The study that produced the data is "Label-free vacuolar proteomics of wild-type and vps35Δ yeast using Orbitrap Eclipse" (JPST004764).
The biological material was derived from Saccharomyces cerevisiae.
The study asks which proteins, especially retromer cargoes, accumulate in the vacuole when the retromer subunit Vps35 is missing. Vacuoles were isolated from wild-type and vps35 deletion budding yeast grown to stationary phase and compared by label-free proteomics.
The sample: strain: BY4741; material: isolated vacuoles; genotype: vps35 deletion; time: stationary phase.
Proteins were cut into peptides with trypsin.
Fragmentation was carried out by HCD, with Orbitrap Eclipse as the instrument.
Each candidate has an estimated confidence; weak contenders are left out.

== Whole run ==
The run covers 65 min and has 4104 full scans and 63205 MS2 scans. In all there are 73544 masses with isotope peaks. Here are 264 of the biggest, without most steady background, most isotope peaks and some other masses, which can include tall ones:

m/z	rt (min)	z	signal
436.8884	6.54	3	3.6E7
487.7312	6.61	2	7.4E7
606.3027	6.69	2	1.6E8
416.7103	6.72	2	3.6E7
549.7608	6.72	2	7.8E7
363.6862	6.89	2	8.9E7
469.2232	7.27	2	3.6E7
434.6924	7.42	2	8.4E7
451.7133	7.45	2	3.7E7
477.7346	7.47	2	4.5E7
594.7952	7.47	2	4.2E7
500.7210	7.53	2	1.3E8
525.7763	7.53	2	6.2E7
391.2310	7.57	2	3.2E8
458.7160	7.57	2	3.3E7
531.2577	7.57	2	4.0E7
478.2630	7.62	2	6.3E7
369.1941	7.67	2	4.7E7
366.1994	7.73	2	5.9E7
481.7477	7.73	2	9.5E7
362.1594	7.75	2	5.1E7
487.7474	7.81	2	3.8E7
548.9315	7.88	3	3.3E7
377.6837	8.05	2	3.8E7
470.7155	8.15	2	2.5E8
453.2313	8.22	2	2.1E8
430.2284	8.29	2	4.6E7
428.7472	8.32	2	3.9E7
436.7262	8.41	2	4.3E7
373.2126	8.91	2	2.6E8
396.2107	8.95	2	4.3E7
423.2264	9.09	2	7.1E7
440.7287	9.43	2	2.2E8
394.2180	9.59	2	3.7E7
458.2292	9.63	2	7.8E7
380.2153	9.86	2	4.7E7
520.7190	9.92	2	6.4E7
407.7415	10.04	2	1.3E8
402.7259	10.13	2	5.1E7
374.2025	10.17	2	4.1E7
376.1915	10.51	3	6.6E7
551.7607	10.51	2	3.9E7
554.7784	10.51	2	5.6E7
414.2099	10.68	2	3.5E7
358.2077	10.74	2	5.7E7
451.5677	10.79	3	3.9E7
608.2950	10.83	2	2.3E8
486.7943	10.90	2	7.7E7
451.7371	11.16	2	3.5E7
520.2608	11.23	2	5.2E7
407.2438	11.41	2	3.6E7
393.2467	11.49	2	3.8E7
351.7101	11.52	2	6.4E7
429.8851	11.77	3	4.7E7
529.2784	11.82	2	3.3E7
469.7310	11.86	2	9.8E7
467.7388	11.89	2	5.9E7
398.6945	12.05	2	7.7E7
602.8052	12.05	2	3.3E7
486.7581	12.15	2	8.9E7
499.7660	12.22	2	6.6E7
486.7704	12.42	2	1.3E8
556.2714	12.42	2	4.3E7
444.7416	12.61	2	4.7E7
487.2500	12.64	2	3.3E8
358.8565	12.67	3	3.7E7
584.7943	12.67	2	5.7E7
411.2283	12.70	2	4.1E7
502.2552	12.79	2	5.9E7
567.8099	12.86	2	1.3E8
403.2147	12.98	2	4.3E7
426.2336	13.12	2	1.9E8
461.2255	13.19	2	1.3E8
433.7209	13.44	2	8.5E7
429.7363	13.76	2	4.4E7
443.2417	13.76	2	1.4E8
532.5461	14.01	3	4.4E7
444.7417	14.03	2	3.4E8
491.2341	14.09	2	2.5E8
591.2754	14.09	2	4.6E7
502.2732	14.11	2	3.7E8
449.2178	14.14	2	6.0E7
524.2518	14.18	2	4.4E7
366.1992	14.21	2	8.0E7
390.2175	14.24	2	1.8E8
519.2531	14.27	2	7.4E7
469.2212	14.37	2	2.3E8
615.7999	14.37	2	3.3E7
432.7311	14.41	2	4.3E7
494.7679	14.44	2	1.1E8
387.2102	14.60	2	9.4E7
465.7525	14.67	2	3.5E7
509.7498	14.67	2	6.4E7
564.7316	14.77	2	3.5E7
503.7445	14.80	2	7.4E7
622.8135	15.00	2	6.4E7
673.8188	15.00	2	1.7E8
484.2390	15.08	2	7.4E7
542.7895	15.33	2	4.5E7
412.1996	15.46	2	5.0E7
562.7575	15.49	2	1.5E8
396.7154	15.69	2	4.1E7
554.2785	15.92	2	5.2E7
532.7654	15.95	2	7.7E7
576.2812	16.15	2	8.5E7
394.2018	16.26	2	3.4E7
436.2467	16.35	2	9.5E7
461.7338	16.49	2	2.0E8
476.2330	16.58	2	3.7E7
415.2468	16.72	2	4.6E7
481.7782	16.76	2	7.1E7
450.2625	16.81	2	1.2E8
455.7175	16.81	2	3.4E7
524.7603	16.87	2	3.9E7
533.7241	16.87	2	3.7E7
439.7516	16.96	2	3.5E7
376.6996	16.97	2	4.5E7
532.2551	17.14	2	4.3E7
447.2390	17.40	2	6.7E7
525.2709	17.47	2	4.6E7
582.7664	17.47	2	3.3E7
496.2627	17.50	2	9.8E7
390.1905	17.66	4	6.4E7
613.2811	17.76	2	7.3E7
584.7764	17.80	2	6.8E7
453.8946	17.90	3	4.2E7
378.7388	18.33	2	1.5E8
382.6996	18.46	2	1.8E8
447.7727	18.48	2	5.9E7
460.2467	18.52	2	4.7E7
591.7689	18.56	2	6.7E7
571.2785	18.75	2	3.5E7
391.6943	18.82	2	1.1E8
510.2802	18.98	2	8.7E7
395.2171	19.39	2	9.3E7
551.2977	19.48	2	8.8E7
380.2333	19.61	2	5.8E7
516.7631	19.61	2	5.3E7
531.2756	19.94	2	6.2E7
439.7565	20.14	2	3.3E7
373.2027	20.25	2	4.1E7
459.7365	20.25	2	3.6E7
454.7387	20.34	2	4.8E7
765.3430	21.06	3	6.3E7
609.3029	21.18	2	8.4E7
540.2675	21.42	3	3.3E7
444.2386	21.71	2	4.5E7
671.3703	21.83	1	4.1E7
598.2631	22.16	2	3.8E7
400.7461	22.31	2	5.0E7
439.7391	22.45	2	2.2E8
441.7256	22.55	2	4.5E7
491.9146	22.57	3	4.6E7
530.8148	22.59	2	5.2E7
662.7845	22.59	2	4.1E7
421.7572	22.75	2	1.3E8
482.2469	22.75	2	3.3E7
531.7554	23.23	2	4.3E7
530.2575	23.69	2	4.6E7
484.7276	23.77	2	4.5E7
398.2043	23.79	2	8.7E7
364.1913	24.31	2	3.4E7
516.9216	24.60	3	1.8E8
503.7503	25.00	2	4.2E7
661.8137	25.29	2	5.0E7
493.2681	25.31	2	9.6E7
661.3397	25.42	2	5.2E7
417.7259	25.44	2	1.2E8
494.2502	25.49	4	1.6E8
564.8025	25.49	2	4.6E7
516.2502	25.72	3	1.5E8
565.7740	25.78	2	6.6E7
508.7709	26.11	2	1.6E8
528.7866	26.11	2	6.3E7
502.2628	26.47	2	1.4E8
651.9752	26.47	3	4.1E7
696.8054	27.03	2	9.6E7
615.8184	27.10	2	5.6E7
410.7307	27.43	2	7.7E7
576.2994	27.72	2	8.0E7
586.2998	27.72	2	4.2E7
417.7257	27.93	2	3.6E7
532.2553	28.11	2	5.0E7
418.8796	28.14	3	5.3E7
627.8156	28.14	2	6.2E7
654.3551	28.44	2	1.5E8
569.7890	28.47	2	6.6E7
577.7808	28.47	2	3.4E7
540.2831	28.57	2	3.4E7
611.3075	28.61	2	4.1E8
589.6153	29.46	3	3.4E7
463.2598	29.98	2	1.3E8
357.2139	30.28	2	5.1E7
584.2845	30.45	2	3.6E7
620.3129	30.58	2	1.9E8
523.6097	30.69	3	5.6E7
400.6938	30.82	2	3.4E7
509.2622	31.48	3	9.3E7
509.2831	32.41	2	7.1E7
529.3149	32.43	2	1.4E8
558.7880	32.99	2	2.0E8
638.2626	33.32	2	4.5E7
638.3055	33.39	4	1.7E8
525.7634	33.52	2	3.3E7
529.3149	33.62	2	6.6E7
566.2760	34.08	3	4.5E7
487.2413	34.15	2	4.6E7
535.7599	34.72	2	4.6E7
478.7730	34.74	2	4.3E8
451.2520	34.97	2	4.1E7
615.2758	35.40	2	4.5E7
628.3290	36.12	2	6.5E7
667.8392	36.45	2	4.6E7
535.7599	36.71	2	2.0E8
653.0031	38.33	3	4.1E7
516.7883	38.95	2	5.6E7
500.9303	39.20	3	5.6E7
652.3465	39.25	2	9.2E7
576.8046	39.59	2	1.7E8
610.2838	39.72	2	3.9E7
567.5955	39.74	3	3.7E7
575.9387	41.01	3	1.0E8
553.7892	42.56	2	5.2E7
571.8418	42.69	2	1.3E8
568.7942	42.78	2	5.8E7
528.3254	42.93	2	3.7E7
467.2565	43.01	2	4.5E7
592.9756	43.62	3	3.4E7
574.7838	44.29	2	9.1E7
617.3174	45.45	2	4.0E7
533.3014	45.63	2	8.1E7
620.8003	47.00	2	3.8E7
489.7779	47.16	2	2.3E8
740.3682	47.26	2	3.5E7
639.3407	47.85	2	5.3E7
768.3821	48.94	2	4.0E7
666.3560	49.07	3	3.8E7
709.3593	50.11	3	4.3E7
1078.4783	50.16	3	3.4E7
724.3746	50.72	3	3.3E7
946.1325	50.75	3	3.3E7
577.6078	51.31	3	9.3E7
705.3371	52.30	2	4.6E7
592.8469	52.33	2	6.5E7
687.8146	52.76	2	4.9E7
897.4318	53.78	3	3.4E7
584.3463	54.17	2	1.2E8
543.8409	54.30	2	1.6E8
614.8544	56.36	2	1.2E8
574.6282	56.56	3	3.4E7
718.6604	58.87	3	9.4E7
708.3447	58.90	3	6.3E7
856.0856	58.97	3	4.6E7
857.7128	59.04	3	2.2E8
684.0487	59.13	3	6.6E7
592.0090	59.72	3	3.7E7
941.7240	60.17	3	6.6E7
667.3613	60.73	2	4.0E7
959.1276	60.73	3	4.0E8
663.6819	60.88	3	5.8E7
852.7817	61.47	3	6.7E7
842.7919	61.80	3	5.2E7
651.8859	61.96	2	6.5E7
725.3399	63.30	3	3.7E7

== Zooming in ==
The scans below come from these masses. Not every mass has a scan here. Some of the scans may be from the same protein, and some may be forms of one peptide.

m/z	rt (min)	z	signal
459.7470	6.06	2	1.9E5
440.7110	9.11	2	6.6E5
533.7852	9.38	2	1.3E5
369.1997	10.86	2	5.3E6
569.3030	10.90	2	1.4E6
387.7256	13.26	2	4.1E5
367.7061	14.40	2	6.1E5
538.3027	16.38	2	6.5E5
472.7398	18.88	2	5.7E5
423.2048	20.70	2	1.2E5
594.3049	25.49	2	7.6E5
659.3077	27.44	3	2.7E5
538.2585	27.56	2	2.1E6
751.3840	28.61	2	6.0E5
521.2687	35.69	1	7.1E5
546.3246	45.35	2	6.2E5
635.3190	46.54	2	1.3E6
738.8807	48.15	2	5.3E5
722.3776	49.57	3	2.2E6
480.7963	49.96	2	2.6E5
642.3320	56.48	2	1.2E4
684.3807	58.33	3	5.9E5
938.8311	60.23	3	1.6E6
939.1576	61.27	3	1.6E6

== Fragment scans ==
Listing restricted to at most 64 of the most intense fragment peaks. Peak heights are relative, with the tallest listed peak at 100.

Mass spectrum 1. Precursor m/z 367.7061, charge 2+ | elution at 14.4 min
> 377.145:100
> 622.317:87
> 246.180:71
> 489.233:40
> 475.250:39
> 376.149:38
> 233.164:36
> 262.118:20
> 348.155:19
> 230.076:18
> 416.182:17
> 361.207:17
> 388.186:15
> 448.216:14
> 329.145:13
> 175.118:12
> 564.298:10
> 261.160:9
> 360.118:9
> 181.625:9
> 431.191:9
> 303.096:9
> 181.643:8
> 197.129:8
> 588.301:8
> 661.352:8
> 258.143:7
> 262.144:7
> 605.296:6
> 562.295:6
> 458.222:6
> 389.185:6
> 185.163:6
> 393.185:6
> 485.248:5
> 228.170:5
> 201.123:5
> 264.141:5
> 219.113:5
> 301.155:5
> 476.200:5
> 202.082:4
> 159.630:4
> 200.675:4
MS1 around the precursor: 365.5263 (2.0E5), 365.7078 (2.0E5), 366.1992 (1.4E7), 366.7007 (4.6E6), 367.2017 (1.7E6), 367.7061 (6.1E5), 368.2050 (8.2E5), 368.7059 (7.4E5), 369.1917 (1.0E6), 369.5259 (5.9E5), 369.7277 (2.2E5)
Assignments: -
Match: not identified

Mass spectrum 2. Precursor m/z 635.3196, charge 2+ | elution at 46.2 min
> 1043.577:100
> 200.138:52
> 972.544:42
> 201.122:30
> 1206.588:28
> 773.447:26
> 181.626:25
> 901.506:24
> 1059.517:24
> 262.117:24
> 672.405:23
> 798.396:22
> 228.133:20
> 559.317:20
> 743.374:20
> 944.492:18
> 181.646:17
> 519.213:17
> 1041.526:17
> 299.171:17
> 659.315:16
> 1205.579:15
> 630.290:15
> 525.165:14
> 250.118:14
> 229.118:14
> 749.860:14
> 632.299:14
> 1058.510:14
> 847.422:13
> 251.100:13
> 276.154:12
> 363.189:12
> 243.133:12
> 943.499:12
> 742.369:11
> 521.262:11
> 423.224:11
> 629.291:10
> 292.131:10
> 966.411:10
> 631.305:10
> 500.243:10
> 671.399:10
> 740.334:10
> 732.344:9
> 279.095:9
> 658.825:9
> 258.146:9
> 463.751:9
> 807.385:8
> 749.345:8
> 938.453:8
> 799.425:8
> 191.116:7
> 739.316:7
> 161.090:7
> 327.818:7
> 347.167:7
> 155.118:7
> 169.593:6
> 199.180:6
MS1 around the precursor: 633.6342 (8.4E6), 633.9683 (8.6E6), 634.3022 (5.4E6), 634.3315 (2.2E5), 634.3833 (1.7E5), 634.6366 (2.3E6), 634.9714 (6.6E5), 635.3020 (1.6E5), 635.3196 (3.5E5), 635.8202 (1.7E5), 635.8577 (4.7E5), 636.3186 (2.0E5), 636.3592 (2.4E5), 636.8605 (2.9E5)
Assignments:
y2 276.154
y3 423.224
y6 798.396
y7++ 463.751
y8 1041.526
y8++ 521.262
b2 229.118
b7 847.422
y2-H2O 258.146
a2 201.122
Match: DLDKFDIFEK
Estimated confidence: 90%
Lower-ranked matches: none in contention
From: Uncharacterized protein ANR2 (ANR2, P36090)

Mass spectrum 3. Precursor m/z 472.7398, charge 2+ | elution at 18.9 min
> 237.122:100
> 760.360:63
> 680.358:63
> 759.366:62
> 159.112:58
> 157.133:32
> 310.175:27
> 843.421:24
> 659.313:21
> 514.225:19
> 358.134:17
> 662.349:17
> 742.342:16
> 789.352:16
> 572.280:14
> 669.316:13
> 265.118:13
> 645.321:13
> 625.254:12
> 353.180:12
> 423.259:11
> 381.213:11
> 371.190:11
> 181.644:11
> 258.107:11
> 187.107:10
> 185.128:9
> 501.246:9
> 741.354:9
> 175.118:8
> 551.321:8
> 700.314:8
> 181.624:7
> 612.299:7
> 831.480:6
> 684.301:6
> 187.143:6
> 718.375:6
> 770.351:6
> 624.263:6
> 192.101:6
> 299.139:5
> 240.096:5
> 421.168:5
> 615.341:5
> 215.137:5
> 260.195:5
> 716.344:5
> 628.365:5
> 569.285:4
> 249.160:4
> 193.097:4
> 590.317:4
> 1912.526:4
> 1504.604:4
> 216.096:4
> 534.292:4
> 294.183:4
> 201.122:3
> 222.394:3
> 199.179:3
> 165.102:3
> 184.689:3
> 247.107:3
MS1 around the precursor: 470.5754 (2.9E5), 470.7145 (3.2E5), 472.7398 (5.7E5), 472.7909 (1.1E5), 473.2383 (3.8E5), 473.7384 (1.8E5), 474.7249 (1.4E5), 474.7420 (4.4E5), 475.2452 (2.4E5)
Assignments:
y2 310.175
y3 423.259
y4 551.321
y5 680.358
y6 843.421
b2 265.118
y4-NH3 534.292
y5-H2O 662.349
b2-H2O 247.107
a2 237.122
EQL-H2O internal 353.180
EQL internal 371.190
YEQ internal 421.168
Match: TYEQLYK
Estimated confidence: 99%
Lower-ranked matches: none in contention
From: Dolichyl-diphosphooligosaccharide--protein glycosyltransferase subunit OST5 (OST5, Q92316)

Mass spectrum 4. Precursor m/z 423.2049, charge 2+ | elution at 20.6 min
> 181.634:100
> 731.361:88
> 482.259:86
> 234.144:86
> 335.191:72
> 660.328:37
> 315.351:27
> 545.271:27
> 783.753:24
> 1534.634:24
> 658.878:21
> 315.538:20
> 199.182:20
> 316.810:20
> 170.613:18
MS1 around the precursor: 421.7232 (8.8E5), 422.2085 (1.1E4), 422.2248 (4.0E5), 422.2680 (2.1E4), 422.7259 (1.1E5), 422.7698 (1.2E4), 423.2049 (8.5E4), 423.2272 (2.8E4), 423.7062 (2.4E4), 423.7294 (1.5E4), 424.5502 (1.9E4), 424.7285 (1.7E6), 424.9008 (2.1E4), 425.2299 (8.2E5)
Assignments:
y2 234.144
y3 335.191
y4 482.259
Match: ESFFTSK
Estimated confidence: 80%
Lower-ranked matches: another sequence or form (20%)
From: Sterol esterase 1 (YEH1, Q07804), if the peptide is right

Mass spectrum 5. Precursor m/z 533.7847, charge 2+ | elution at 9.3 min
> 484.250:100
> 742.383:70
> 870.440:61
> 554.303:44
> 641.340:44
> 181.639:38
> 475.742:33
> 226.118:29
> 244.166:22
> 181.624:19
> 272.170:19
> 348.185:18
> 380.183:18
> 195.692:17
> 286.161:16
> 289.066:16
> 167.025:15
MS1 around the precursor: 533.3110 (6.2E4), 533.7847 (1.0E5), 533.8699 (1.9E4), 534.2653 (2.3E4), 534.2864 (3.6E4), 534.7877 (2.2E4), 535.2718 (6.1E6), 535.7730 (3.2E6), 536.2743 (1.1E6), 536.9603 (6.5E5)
Assignments:
y2 272.170
y5 554.303
y6 641.340
y7 742.383
y8 870.440
y9++ 484.250
y9-NH3++ 475.742
PQ internal 226.118
Match: VPQTSPGQPR
Estimated confidence: 99%
Lower-ranked matches: none in contention
From: Tyrosine-protein phosphatase CDC14 (CDC14, Q00684)

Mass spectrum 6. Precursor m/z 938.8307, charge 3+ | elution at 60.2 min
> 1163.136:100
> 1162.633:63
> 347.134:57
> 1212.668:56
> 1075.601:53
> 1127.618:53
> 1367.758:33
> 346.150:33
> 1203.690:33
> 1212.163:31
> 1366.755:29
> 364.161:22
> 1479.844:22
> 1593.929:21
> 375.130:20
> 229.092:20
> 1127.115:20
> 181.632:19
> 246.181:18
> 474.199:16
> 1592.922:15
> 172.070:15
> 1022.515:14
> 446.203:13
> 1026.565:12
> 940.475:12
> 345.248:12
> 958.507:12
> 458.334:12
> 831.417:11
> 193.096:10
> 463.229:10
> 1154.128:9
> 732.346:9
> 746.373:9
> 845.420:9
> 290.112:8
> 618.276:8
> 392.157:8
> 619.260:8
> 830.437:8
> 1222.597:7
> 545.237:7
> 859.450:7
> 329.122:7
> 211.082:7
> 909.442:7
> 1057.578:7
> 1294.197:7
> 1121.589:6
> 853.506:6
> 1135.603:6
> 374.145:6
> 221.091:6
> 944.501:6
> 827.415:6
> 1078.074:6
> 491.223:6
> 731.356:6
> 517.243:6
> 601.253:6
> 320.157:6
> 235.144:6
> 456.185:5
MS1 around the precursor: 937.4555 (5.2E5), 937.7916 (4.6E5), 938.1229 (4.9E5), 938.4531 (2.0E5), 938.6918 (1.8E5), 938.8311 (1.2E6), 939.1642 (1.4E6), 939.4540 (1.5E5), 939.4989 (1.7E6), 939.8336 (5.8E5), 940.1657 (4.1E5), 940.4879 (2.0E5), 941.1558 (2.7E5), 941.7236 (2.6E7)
Assignments:
y2 246.181
y3 345.248
y4 458.334
y9 1075.601
y10 1203.690
y11 1366.755
y12 1479.844
y13 1592.922
y14++ 853.506
y19++ 1127.115
y20++ 1162.633
y21++ 1212.163
b2 172.070
b3 229.092
b4 392.157
b5 491.223
y9-H2O 1057.578
y20-NH3++ 1154.128
b3-H2O 211.082
b4-H2O 374.145
b4-NH3 375.130
b5-NH3 474.199
b6-NH3 545.237
a4 364.161
a5 463.229
GY-CO internal 193.096
GY internal 221.091
GYV internal 320.157
PEIYD internal 618.276
PEIYDI internal 731.356
y20++ iso1 1163.136
y21++ iso1 1212.668
y11 iso1 1367.758
y13 iso1 1593.929
Match: GNGYVATTSEEILLYKPEIYDIVVK
Estimated confidence: 98%
Lower-ranked matches: none in contention
From: Uncharacterized protein ANR2 (ANR2, P36090)

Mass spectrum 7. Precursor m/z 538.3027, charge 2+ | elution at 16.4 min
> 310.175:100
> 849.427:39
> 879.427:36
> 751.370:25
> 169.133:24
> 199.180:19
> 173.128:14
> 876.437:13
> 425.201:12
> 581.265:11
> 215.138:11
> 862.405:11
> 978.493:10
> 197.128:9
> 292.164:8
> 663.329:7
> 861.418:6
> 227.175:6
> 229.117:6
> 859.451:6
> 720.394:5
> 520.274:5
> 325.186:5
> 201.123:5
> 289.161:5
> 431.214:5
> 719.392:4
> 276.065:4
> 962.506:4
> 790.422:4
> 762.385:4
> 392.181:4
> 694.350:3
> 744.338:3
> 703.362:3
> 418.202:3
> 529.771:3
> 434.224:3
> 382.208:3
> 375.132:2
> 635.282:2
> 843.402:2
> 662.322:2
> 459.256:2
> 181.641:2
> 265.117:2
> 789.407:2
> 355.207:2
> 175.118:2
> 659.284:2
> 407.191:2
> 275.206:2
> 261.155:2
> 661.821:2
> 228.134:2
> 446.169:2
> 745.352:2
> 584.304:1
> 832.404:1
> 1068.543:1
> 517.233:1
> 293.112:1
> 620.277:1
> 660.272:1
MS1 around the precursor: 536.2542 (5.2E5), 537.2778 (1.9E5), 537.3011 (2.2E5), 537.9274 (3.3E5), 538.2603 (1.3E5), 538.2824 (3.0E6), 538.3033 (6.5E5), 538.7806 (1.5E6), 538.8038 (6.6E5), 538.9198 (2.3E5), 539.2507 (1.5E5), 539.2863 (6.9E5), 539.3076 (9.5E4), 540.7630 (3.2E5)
Assignments:
y4 434.224
y6 663.329
y7 762.385
y8 849.427
y9 962.506
b2 227.175
y8-NH3 832.404
a2 199.180
Match: IISVTQSAEK
Estimated confidence: 99%
Lower-ranked matches: none in contention
From: Protein LST7 (LST7, P53237)
Further peaks fit a co-eluting peptide: C(+57.02)DVAVNYAGGLHHAK (3+, m/z 537.93): b2 276.065, y3 355.207, b3 375.132, b4 446.169, y7 719.392

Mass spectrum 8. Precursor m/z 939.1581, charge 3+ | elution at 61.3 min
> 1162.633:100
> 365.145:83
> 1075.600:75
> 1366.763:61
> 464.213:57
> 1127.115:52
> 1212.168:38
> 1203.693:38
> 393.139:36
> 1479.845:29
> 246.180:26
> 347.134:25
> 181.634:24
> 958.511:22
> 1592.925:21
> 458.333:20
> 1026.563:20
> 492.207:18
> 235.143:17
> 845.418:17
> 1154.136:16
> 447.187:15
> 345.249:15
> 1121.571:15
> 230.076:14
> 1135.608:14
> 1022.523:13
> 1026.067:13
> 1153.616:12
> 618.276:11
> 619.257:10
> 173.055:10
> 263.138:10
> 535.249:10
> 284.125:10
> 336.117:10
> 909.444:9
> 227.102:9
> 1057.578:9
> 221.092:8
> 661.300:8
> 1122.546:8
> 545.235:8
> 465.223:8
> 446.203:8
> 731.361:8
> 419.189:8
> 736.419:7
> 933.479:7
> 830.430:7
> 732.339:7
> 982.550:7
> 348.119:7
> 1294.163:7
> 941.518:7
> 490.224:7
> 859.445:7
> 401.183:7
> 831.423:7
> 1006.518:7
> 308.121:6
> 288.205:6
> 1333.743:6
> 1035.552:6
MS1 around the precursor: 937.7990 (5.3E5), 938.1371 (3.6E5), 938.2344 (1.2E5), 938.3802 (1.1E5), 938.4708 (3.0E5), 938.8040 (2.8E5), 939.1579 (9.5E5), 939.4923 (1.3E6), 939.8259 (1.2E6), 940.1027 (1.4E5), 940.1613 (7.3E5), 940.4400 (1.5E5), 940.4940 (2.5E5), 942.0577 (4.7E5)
Against scan 6, the neutral mass is about 0.98 Da heavier. Recurring here: scan 6's y9, y10, y11, y12, y13, y19++, y20++ and y21++. Shifted by that mass: that scan's b2 to 173.055, b3 to 230.076, b4 to 393.139, b5 to 492.207.
Assignments:
y2 246.180
y3 345.249
y4 458.333
y6 736.419
y9 1075.600
y10 1203.693
y11 1366.763
y12 1479.845
y13 1592.925
y16++ 982.550
y17++ 1026.067
y19++ 1127.115
y20++ 1162.633
y21++ 1212.168
b2 173.055
b3 230.076
b4 393.139
b5 492.207
b6-H2O 545.235
a4 365.145
a5 464.213
prec-NH3+++ 933.479
GY internal 221.092
PE internal 227.102
YV-CO internal 235.143
YV internal 263.138
N(+0.98)GY internal 336.117
PEIYD internal 618.276
PEIYDI internal 731.361
y17++ iso1 1026.563
Match: GN(+0.98)GYVATTSEEILLYKPEIYDIVVK
Estimated confidence: 98%
Lower-ranked matches: none in contention
From: Uncharacterized protein ANR2 (ANR2, P36090)

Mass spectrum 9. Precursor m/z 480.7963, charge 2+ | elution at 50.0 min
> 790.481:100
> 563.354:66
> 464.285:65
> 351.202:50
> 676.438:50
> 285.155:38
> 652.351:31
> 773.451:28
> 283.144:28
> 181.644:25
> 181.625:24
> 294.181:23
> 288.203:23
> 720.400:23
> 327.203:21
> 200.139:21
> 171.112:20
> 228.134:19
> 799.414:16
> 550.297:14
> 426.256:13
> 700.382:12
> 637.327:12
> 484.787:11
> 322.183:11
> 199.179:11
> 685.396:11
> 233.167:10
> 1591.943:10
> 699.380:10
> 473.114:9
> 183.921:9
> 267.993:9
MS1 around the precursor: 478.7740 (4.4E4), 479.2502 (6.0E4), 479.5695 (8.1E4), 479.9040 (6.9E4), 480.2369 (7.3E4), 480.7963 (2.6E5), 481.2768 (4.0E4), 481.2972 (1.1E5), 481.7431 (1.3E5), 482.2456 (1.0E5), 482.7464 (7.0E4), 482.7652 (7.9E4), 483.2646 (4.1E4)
Assignments:
y2 294.181
y3 351.202
y4 464.285
y5 563.354
y6 676.438
y7 790.481
b2 171.112
b3 285.155
y7-NH3 773.451
LN-CO internal 200.139
LN internal 228.134
NLV internal 327.203
Match: GLNLVIGFK
Estimated confidence: 99%
Lower-ranked matches: none in contention
From: Protein LST7 (LST7, P53237)

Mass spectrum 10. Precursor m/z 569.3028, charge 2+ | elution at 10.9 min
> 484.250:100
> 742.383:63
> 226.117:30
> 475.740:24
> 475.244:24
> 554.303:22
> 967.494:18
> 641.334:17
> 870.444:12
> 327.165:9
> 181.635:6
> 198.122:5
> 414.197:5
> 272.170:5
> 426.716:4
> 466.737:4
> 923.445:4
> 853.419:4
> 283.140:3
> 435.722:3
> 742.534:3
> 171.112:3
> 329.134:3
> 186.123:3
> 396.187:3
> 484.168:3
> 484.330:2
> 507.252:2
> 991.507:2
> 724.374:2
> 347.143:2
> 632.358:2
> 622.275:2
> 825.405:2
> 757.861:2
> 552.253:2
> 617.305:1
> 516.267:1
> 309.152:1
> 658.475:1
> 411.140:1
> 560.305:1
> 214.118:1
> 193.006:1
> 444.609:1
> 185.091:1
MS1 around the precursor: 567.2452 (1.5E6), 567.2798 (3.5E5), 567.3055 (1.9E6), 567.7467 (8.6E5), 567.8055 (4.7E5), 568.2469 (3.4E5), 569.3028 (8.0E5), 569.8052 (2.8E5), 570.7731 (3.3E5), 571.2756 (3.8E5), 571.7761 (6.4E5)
Relative to scan 5, the neutral mass is about 71.04 Da heavier. Recurring here: scan 5's y2, y5, y6, y7, y8 and y9++.
Assignments:
y2 272.170
y5 554.303
y6 641.334
y7 742.383
y8 870.444
y8++ 435.722
y9 967.494
y9++ 484.250
b2 171.112
y7-H2O 724.374
y8-NH3 853.419
y8-H2O++ 426.716
y9-H2O++ 475.244
y9-NH3++ 475.740
SP internal 185.091
PQ-CO internal 198.122
PQ internal 226.117
PGQ internal 283.140
PQT-H2O internal 309.152
PQT internal 327.165
PQTS internal 414.197
Match: AVPQTSPGQPR
Estimated confidence: 99%
Lower-ranked matches: none in contention
From: Tyrosine-protein phosphatase CDC14 (CDC14, Q00684)

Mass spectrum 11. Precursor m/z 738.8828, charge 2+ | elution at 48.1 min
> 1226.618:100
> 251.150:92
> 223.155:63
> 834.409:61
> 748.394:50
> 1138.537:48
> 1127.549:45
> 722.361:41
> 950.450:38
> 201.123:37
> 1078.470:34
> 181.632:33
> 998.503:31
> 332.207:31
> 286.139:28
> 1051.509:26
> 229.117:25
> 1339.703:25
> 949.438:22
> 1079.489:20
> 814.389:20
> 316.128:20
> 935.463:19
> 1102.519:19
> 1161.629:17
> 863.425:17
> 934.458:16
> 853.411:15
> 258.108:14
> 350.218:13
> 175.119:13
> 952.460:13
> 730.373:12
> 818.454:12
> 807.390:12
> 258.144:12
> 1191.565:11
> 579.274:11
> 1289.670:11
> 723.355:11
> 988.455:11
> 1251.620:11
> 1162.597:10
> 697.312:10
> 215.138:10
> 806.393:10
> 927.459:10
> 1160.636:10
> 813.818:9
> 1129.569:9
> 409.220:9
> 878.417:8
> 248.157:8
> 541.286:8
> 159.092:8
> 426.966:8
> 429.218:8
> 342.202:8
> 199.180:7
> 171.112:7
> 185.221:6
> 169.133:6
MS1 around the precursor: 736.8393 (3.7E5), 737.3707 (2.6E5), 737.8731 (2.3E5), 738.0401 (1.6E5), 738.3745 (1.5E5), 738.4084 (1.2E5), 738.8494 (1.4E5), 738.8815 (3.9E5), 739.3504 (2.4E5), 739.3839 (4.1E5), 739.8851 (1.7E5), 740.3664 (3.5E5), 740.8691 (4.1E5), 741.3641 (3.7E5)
Assignments:
y1 175.119
y5 722.361
y7 998.503
y8 1127.549
y9 1226.618
y10 1339.703
b2 251.150
b3 350.218
y6-H2O++ 409.220
b3-H2O 332.207
a2 223.155
prec-NH3++ 730.373
LVE internal 342.202
imm(W) 159.092
Match: HLVEYLPYWTR
Estimated confidence: 99%
Lower-ranked matches: none in contention
From: Uncharacterized protein ANR2 (ANR2, P36090)
Further peaks fit a co-eluting peptide: WELLQQVDTSTR (2+, m/z 738.37): b2 316.128, y5 579.274, y7 806.393, y8 934.458, y11 1289.670

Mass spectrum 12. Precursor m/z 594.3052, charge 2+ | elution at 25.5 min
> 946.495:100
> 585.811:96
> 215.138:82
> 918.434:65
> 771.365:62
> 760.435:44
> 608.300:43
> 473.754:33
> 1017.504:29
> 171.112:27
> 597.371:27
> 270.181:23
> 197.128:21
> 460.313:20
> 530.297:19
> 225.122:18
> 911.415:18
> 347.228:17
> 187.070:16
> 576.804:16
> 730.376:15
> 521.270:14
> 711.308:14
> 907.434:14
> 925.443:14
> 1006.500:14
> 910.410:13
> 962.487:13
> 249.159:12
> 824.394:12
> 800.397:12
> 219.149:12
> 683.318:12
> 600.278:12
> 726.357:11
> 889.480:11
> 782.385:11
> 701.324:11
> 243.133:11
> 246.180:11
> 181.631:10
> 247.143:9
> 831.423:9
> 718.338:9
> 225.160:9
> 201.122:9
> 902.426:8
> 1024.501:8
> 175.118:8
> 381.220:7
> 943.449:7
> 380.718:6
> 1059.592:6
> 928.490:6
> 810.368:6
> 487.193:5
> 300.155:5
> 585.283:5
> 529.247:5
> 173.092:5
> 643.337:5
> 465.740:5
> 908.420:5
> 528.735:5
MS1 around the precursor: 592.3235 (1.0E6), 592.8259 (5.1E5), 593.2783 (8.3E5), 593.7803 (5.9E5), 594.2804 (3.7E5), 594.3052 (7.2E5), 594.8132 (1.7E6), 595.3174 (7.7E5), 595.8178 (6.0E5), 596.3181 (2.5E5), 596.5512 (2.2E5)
Assignments:
y1 175.118
y5 521.270
y6 608.300
y7 771.365
y8 918.434
y9 1017.504
b2 171.112
b3 270.181
Match: AVVFYSSASTR
Estimated confidence: 99%
Lower-ranked matches: none in contention
From: Tyrosine-protein phosphatase CDC14 (CDC14, Q00684)
Further peaks fit a co-eluting peptide: ELGEYHLTVK (2+, m/z 594.82): b2 243.133, y2 246.180, b3 300.155, y3 347.228, y4 460.313, y5 597.371, y6 760.435, y7 889.480, b8 943.449, y8 946.495

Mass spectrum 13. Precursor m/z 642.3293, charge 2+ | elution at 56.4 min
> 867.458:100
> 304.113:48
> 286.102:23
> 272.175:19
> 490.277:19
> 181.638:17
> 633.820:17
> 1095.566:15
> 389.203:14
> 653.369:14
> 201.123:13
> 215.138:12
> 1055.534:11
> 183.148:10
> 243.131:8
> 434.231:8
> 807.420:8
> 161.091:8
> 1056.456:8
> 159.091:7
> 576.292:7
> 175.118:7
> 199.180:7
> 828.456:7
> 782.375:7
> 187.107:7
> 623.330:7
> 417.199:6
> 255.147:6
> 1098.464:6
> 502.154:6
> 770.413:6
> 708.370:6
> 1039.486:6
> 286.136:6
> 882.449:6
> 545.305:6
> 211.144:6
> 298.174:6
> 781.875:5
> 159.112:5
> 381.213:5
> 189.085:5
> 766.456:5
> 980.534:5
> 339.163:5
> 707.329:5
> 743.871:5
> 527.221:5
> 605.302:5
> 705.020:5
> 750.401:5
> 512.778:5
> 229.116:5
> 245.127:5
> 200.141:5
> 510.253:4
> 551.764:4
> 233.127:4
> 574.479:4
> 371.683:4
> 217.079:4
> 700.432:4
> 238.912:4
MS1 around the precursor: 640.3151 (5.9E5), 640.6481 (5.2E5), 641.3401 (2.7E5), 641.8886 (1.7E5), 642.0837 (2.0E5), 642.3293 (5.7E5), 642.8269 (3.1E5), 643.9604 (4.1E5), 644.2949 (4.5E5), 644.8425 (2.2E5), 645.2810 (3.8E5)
Assignments:
y3 381.213
y4 510.253
y5 623.330
y6 770.413
y7 867.458
y7++ 434.231
y8 980.534
y9 1095.566
b2 189.085
b3 304.113
b4 417.199
b3-H2O 286.102
a2 161.091
a4 389.203
prec-NH3++ 633.820
IP-CO internal 183.148
DI-CO internal 201.123
IP internal 211.144
LE-CO internal 215.138
ES internal 217.079
DI internal 229.116
LE internal 243.131
PF internal 245.127
Match: TSDIPFLESFK
Estimated confidence: 99%
Lower-ranked matches: none in contention
From: Uncharacterized protein ANR2 (ANR2, P36090)

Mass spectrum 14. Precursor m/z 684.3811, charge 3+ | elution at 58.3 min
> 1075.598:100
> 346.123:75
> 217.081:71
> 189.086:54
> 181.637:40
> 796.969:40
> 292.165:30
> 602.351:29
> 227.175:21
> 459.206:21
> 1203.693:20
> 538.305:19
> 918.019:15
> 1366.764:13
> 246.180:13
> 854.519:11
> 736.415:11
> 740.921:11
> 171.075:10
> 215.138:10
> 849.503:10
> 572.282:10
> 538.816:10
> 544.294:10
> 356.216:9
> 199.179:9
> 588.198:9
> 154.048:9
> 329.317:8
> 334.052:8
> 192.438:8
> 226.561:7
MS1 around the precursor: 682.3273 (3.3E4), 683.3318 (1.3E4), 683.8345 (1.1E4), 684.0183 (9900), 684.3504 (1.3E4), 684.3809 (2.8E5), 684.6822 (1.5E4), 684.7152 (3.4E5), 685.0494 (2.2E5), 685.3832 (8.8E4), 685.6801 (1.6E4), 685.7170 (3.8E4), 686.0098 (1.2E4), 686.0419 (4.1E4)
Against scan 6, this peptide measures about 763.35 Da lighter. Shared peaks include that scan's y2, y9, y10 and y11.
Assignments:
y2 246.180
y6 736.415
y7 849.503
y9 1075.598
y9++ 538.305
y10 1203.693
y10++ 602.351
y11 1366.764
y13++ 796.969
y15++ 918.019
b2 217.081
b3 346.123
b4 459.206
a2 189.086
IL-CO internal 199.179
IL internal 227.175
YK internal 292.165
EIL internal 356.216
Match: SEEILLYKPEIYDIVVK
Estimated confidence: 99%
Lower-ranked matches: none in contention
From: Uncharacterized protein ANR2 (ANR2, P36090)

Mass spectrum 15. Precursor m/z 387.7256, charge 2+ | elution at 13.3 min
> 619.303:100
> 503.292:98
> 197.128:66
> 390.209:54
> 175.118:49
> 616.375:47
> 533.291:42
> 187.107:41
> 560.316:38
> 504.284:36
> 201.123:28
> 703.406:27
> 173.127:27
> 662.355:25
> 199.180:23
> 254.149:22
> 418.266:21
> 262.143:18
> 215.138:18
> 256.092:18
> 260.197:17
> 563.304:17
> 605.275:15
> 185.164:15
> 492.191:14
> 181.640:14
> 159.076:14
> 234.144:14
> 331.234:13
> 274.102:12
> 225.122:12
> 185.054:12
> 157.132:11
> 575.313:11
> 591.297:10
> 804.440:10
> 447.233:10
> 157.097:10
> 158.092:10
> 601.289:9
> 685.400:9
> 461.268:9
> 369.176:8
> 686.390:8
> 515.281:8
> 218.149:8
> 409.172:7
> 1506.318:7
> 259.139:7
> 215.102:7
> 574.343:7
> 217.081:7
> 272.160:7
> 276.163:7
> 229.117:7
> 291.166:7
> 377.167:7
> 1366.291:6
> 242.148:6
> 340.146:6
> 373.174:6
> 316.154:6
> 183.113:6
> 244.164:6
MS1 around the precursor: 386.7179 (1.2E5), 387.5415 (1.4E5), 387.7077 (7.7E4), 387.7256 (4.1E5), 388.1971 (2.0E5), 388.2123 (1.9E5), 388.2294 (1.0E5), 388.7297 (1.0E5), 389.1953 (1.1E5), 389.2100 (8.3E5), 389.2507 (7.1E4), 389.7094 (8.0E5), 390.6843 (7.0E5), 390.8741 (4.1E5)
Assignments:
y1 175.118
y3 390.209
y4 503.292
y5 616.375
y6 703.406
b2 159.076
b3 272.160
y1-NH3 158.092
y6-H2O 685.400
b3-H2O 254.149
a3 244.164
Match: ASLLQSR
Estimated confidence: 90%
Lower-ranked matches: none in contention
From: Uncharacterized protein ANR2 (ANR2, P36090)

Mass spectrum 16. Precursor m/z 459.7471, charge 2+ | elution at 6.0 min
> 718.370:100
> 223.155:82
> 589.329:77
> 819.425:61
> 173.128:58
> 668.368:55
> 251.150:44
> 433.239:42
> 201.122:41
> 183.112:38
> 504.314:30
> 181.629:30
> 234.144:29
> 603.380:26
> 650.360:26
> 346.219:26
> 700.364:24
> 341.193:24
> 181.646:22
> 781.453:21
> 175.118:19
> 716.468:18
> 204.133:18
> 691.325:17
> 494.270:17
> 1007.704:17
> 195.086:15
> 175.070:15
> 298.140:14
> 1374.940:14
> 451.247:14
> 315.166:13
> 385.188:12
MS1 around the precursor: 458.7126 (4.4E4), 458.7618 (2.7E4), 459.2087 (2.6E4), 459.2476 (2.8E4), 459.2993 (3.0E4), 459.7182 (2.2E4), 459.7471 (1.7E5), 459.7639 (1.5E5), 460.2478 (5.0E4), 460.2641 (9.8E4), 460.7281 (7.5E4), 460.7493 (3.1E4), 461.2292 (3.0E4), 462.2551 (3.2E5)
Assignments:
y2 204.133
y4 433.239
y6 589.329
y7 718.370
y8 819.425
b2 201.122
y3-NH3 315.166
y7-H2O 700.364
b2-H2O 183.112
a2 173.128
Match: VTEGVTQGK
Estimated confidence: 99%
Lower-ranked matches: none in contention
From: Sterol esterase 1 (YEH1, Q07804)

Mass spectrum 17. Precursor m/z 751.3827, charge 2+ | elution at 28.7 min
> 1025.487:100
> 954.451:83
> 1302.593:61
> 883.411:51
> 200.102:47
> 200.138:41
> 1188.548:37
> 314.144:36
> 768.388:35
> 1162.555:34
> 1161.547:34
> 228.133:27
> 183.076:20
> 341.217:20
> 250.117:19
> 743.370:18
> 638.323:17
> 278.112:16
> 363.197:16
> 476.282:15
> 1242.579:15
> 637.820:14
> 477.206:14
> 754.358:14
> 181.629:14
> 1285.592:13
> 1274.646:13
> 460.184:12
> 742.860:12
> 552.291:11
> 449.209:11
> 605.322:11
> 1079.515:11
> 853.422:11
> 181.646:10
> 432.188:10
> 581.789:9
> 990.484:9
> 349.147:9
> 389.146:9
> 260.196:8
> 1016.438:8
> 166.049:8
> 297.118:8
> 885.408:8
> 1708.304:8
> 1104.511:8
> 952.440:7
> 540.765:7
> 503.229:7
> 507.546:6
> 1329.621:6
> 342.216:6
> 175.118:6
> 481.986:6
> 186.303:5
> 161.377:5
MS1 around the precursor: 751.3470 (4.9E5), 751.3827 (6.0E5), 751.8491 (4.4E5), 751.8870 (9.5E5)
Assignments:
y2 260.196
y6 754.358
y7 853.422
y8 990.484
y10 1161.547
y11 1274.646
y11++ 637.820
b2 228.133
b3 341.217
b10 1079.515
b11 1242.579
a2 200.138
y11++ iso1 638.323
y10 iso1 1162.555
Match: NLIGNHVSDEYIK
Estimated confidence: 99%
Lower-ranked matches: none in contention
From: Uncharacterized protein ANR2 (ANR2, P36090)

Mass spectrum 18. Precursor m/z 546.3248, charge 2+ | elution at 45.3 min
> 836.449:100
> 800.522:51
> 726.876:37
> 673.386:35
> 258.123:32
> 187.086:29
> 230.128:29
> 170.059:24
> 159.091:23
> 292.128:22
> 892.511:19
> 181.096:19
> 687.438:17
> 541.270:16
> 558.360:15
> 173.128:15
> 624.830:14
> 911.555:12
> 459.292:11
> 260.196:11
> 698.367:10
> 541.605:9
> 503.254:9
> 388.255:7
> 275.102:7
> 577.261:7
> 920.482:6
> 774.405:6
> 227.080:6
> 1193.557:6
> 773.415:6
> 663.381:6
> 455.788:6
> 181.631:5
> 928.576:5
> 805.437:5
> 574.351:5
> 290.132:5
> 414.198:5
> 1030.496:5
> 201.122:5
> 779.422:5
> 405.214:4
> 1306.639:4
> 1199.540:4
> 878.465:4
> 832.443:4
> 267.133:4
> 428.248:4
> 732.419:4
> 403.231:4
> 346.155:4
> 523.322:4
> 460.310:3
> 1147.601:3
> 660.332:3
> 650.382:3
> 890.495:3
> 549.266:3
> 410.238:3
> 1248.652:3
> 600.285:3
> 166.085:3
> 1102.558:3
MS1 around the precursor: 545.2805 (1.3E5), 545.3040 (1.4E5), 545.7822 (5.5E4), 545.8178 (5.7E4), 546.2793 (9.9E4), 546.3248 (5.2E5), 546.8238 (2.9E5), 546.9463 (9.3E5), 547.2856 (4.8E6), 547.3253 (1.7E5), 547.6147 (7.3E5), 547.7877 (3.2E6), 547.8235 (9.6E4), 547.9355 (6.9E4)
Assignments:
y2 260.196
y4 460.310
y5 574.351
y6 687.438
y7 800.522
y8 928.576
b2 292.128
b3 405.214
b7 832.443
y8-NH3 911.555
y8-H2O++ 455.788
b2-NH3 275.102
Match: YQLLNSIIK
Estimated confidence: 99%
Lower-ranked matches: none in contention
From: Protein LST7 (LST7, P53237)

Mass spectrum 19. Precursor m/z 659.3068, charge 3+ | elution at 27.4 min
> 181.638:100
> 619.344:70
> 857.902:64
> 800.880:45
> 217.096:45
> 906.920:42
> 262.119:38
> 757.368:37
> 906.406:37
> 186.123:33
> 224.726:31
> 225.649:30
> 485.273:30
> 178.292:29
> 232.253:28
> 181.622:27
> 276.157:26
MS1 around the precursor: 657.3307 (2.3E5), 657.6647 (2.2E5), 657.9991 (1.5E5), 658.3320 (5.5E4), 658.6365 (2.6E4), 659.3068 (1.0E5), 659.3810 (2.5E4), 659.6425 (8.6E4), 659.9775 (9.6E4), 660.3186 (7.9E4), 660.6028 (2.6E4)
Assignments:
y2 276.157
y5 619.344
y13++ 757.368
y14++ 800.880
y15++ 857.902
b2 262.119
b8 906.406
Match: FNNSSNEIANHEPVFEK
Estimated confidence: 90%
Lower-ranked matches: none in contention
From: Sterol esterase 1 (YEH1, Q07804)

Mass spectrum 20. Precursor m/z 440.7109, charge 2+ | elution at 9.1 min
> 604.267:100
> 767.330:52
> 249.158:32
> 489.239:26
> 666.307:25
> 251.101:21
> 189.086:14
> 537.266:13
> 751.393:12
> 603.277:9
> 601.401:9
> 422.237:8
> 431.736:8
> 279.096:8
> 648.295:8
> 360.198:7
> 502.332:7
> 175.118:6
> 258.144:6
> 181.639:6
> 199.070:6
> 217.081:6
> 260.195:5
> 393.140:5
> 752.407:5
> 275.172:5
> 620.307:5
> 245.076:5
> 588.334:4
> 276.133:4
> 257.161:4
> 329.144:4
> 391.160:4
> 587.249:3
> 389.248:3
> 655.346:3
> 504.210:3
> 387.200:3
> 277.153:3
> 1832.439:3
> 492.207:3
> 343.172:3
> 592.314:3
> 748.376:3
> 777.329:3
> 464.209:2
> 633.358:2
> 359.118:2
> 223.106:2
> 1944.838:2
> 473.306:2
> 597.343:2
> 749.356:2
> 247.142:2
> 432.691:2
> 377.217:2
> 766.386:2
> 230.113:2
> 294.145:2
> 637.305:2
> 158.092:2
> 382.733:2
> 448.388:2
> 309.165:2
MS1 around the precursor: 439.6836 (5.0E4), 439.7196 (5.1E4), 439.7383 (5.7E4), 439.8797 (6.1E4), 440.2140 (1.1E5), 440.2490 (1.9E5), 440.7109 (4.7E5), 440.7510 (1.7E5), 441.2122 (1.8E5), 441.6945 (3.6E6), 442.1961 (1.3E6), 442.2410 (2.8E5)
Assignments:
y1 175.118
y3 360.198
y4 489.239
y5 604.267
y6 767.330
b2 277.153
y1-NH3 158.092
y3-NH3 343.172
a2 249.158
DE-CO internal 217.081
DE internal 245.076
YD-CO internal 251.101
YD internal 279.096
DEN internal 359.118
Match: LYDENAR
Estimated confidence: 99%
Lower-ranked matches: none in contention
From: Protein LST7 (LST7, P53237)

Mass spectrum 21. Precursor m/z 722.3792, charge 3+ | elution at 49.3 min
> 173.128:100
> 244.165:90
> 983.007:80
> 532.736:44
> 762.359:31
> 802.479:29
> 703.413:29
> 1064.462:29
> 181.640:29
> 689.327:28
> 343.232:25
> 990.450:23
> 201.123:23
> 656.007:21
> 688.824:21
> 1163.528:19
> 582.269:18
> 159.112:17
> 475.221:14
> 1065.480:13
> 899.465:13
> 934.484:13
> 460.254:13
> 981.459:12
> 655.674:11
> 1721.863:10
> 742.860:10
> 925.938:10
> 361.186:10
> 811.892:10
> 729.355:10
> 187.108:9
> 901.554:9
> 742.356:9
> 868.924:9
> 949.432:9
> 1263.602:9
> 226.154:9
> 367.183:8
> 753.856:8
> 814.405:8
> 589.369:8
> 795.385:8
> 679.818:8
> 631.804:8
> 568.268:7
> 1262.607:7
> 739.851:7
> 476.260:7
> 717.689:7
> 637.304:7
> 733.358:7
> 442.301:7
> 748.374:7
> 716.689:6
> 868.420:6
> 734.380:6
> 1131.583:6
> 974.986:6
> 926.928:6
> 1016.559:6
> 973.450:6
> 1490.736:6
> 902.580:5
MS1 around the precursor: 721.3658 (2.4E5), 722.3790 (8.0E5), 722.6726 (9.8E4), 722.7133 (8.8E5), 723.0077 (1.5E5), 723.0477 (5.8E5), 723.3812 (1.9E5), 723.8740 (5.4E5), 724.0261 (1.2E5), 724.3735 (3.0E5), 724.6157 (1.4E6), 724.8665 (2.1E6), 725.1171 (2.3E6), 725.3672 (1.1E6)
Assignments:
y2 244.165
y3 343.232
y4 442.301
y5 589.369
y6 703.413
y7 802.479
y8 901.554
y17++ 934.484
y18++ 983.007
y18+++ 655.674
b2 201.123
y2-H2O 226.154
y15-H2O 1721.863
a2 173.128
VNF internal 361.186
VVNF internal 460.254
PAGIH internal 476.260
y18+++ iso1 656.007
Match: SLPAGIHEQTDDVVNFVVPK
Estimated confidence: 99%
Lower-ranked matches: none in contention
From: Uncharacterized protein ANR2 (ANR2, P36090)

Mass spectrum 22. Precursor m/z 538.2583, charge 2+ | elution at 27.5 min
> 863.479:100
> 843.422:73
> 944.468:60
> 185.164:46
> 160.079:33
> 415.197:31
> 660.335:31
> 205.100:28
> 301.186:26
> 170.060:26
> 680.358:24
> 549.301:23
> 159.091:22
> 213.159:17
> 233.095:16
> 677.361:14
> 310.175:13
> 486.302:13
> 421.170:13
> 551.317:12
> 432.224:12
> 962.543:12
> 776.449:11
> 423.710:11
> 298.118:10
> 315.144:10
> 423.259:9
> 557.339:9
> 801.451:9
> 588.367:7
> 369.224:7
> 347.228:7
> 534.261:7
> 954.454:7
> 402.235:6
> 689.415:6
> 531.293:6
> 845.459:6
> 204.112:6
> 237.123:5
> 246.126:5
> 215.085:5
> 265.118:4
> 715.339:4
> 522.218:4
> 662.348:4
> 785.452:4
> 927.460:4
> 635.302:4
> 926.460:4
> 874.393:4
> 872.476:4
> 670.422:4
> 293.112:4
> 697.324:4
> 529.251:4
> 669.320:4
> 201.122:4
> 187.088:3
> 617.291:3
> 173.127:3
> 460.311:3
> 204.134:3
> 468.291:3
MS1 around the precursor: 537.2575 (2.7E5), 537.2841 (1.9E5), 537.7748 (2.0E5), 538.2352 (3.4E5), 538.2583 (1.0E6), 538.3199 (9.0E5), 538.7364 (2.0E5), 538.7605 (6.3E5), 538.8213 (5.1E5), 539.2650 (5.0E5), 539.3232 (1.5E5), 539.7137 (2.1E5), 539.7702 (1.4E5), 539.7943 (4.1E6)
Relative to scan 3, the neutral mass is about 131.04 Da heavier. Recurring here: scan 3's y2, y3, y4, y5 and y6.
Assignments:
y2 310.175
y3 423.259
y4 551.317
y5 680.358
y6 843.422
y7 944.468
b2 233.095
y5-H2O 662.348
y7-H2O 926.460
b2-H2O 215.085
a2 205.100
prec-H2O++ 529.251
YEQ internal 421.170
TYEQ internal 522.218
y7-H2O iso1 927.460
Match: MTYEQLYK
Estimated confidence: 99%
Lower-ranked matches: none in contention
From: Dolichyl-diphosphooligosaccharide--protein glycosyltransferase subunit OST5 (OST5, Q92316)
Further peaks fit a co-eluting peptide: IVSSTGALSLK (2+, m/z 538.32): b2 213.159, y3 347.228, y4 460.311, y6 588.367, y7 689.415, y8 776.449, y9 863.479, y10 962.543

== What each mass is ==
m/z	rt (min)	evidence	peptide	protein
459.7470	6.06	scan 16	VTEGVTQGK	YEH1
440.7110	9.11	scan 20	LYDENAR	LST7
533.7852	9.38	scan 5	VPQTSPGQPR	CDC14
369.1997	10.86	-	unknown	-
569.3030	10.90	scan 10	AVPQTSPGQPR	CDC14
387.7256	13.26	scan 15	ASLLQSR	ANR2
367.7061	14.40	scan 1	unknown	-
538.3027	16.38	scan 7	IISVTQSAEK	LST7
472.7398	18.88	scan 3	TYEQLYK	OST5
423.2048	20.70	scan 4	ESFFTSK (uncertain)	YEH1, if the peptide is right
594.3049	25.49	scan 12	AVVFYSSASTR	CDC14
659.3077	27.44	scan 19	FNNSSNEIANHEPVFEK	YEH1
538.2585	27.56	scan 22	MTYEQLYK	OST5
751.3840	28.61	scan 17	NLIGNHVSDEYIK	ANR2
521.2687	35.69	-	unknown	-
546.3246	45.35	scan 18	YQLLNSIIK	LST7
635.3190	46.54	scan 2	DLDKFDIFEK	ANR2
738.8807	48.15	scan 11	HLVEYLPYWTR	ANR2
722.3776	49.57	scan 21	SLPAGIHEQTDDVVNFVVPK	ANR2
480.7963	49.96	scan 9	GLNLVIGFK	LST7
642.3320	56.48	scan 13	TSDIPFLESFK	ANR2
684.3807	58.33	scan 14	SEEILLYKPEIYDIVVK	ANR2
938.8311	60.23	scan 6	GNGYVATTSEEILLYKPEIYDIVVK	ANR2
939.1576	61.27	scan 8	GN(+0.98)GYVATTSEEILLYKPEIYDIVVK	ANR2

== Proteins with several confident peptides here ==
- Scans 2, 6, 8, 11, 13, 14, 15, 17 and 21: 8 peptides of Uncharacterized protein ANR2 (ANR2, P36090). These scans cover residues 66-85, 175-184, 211-221, 233-239, 269-281, 288-298 and 300-324 of its 516 residues.
- Scans 3 and 22: 2 peptides of Dolichyl-diphosphooligosaccharide--protein glycosyltransferase subunit OST5 (OST5, Q92316). These scans cover residues 1-8 of its 86 residues.
- Scans 5, 10 and 12: 3 peptides of Tyrosine-protein phosphatase CDC14 (CDC14, Q00684). These scans cover residues 79-89 and 424-434 of its 551 residues.
- Scans 7, 9, 18 and 20: 4 peptides of Protein LST7 (LST7, P53237). These scans cover residues 19-28, 80-88 and 111-126 of its 242 residues.
- Scans 16 and 19: 2 peptides of Sterol esterase 1 (YEH1, Q07804). These scans cover residues 129-154 of its 573 residues. Scan 4 may belong here too.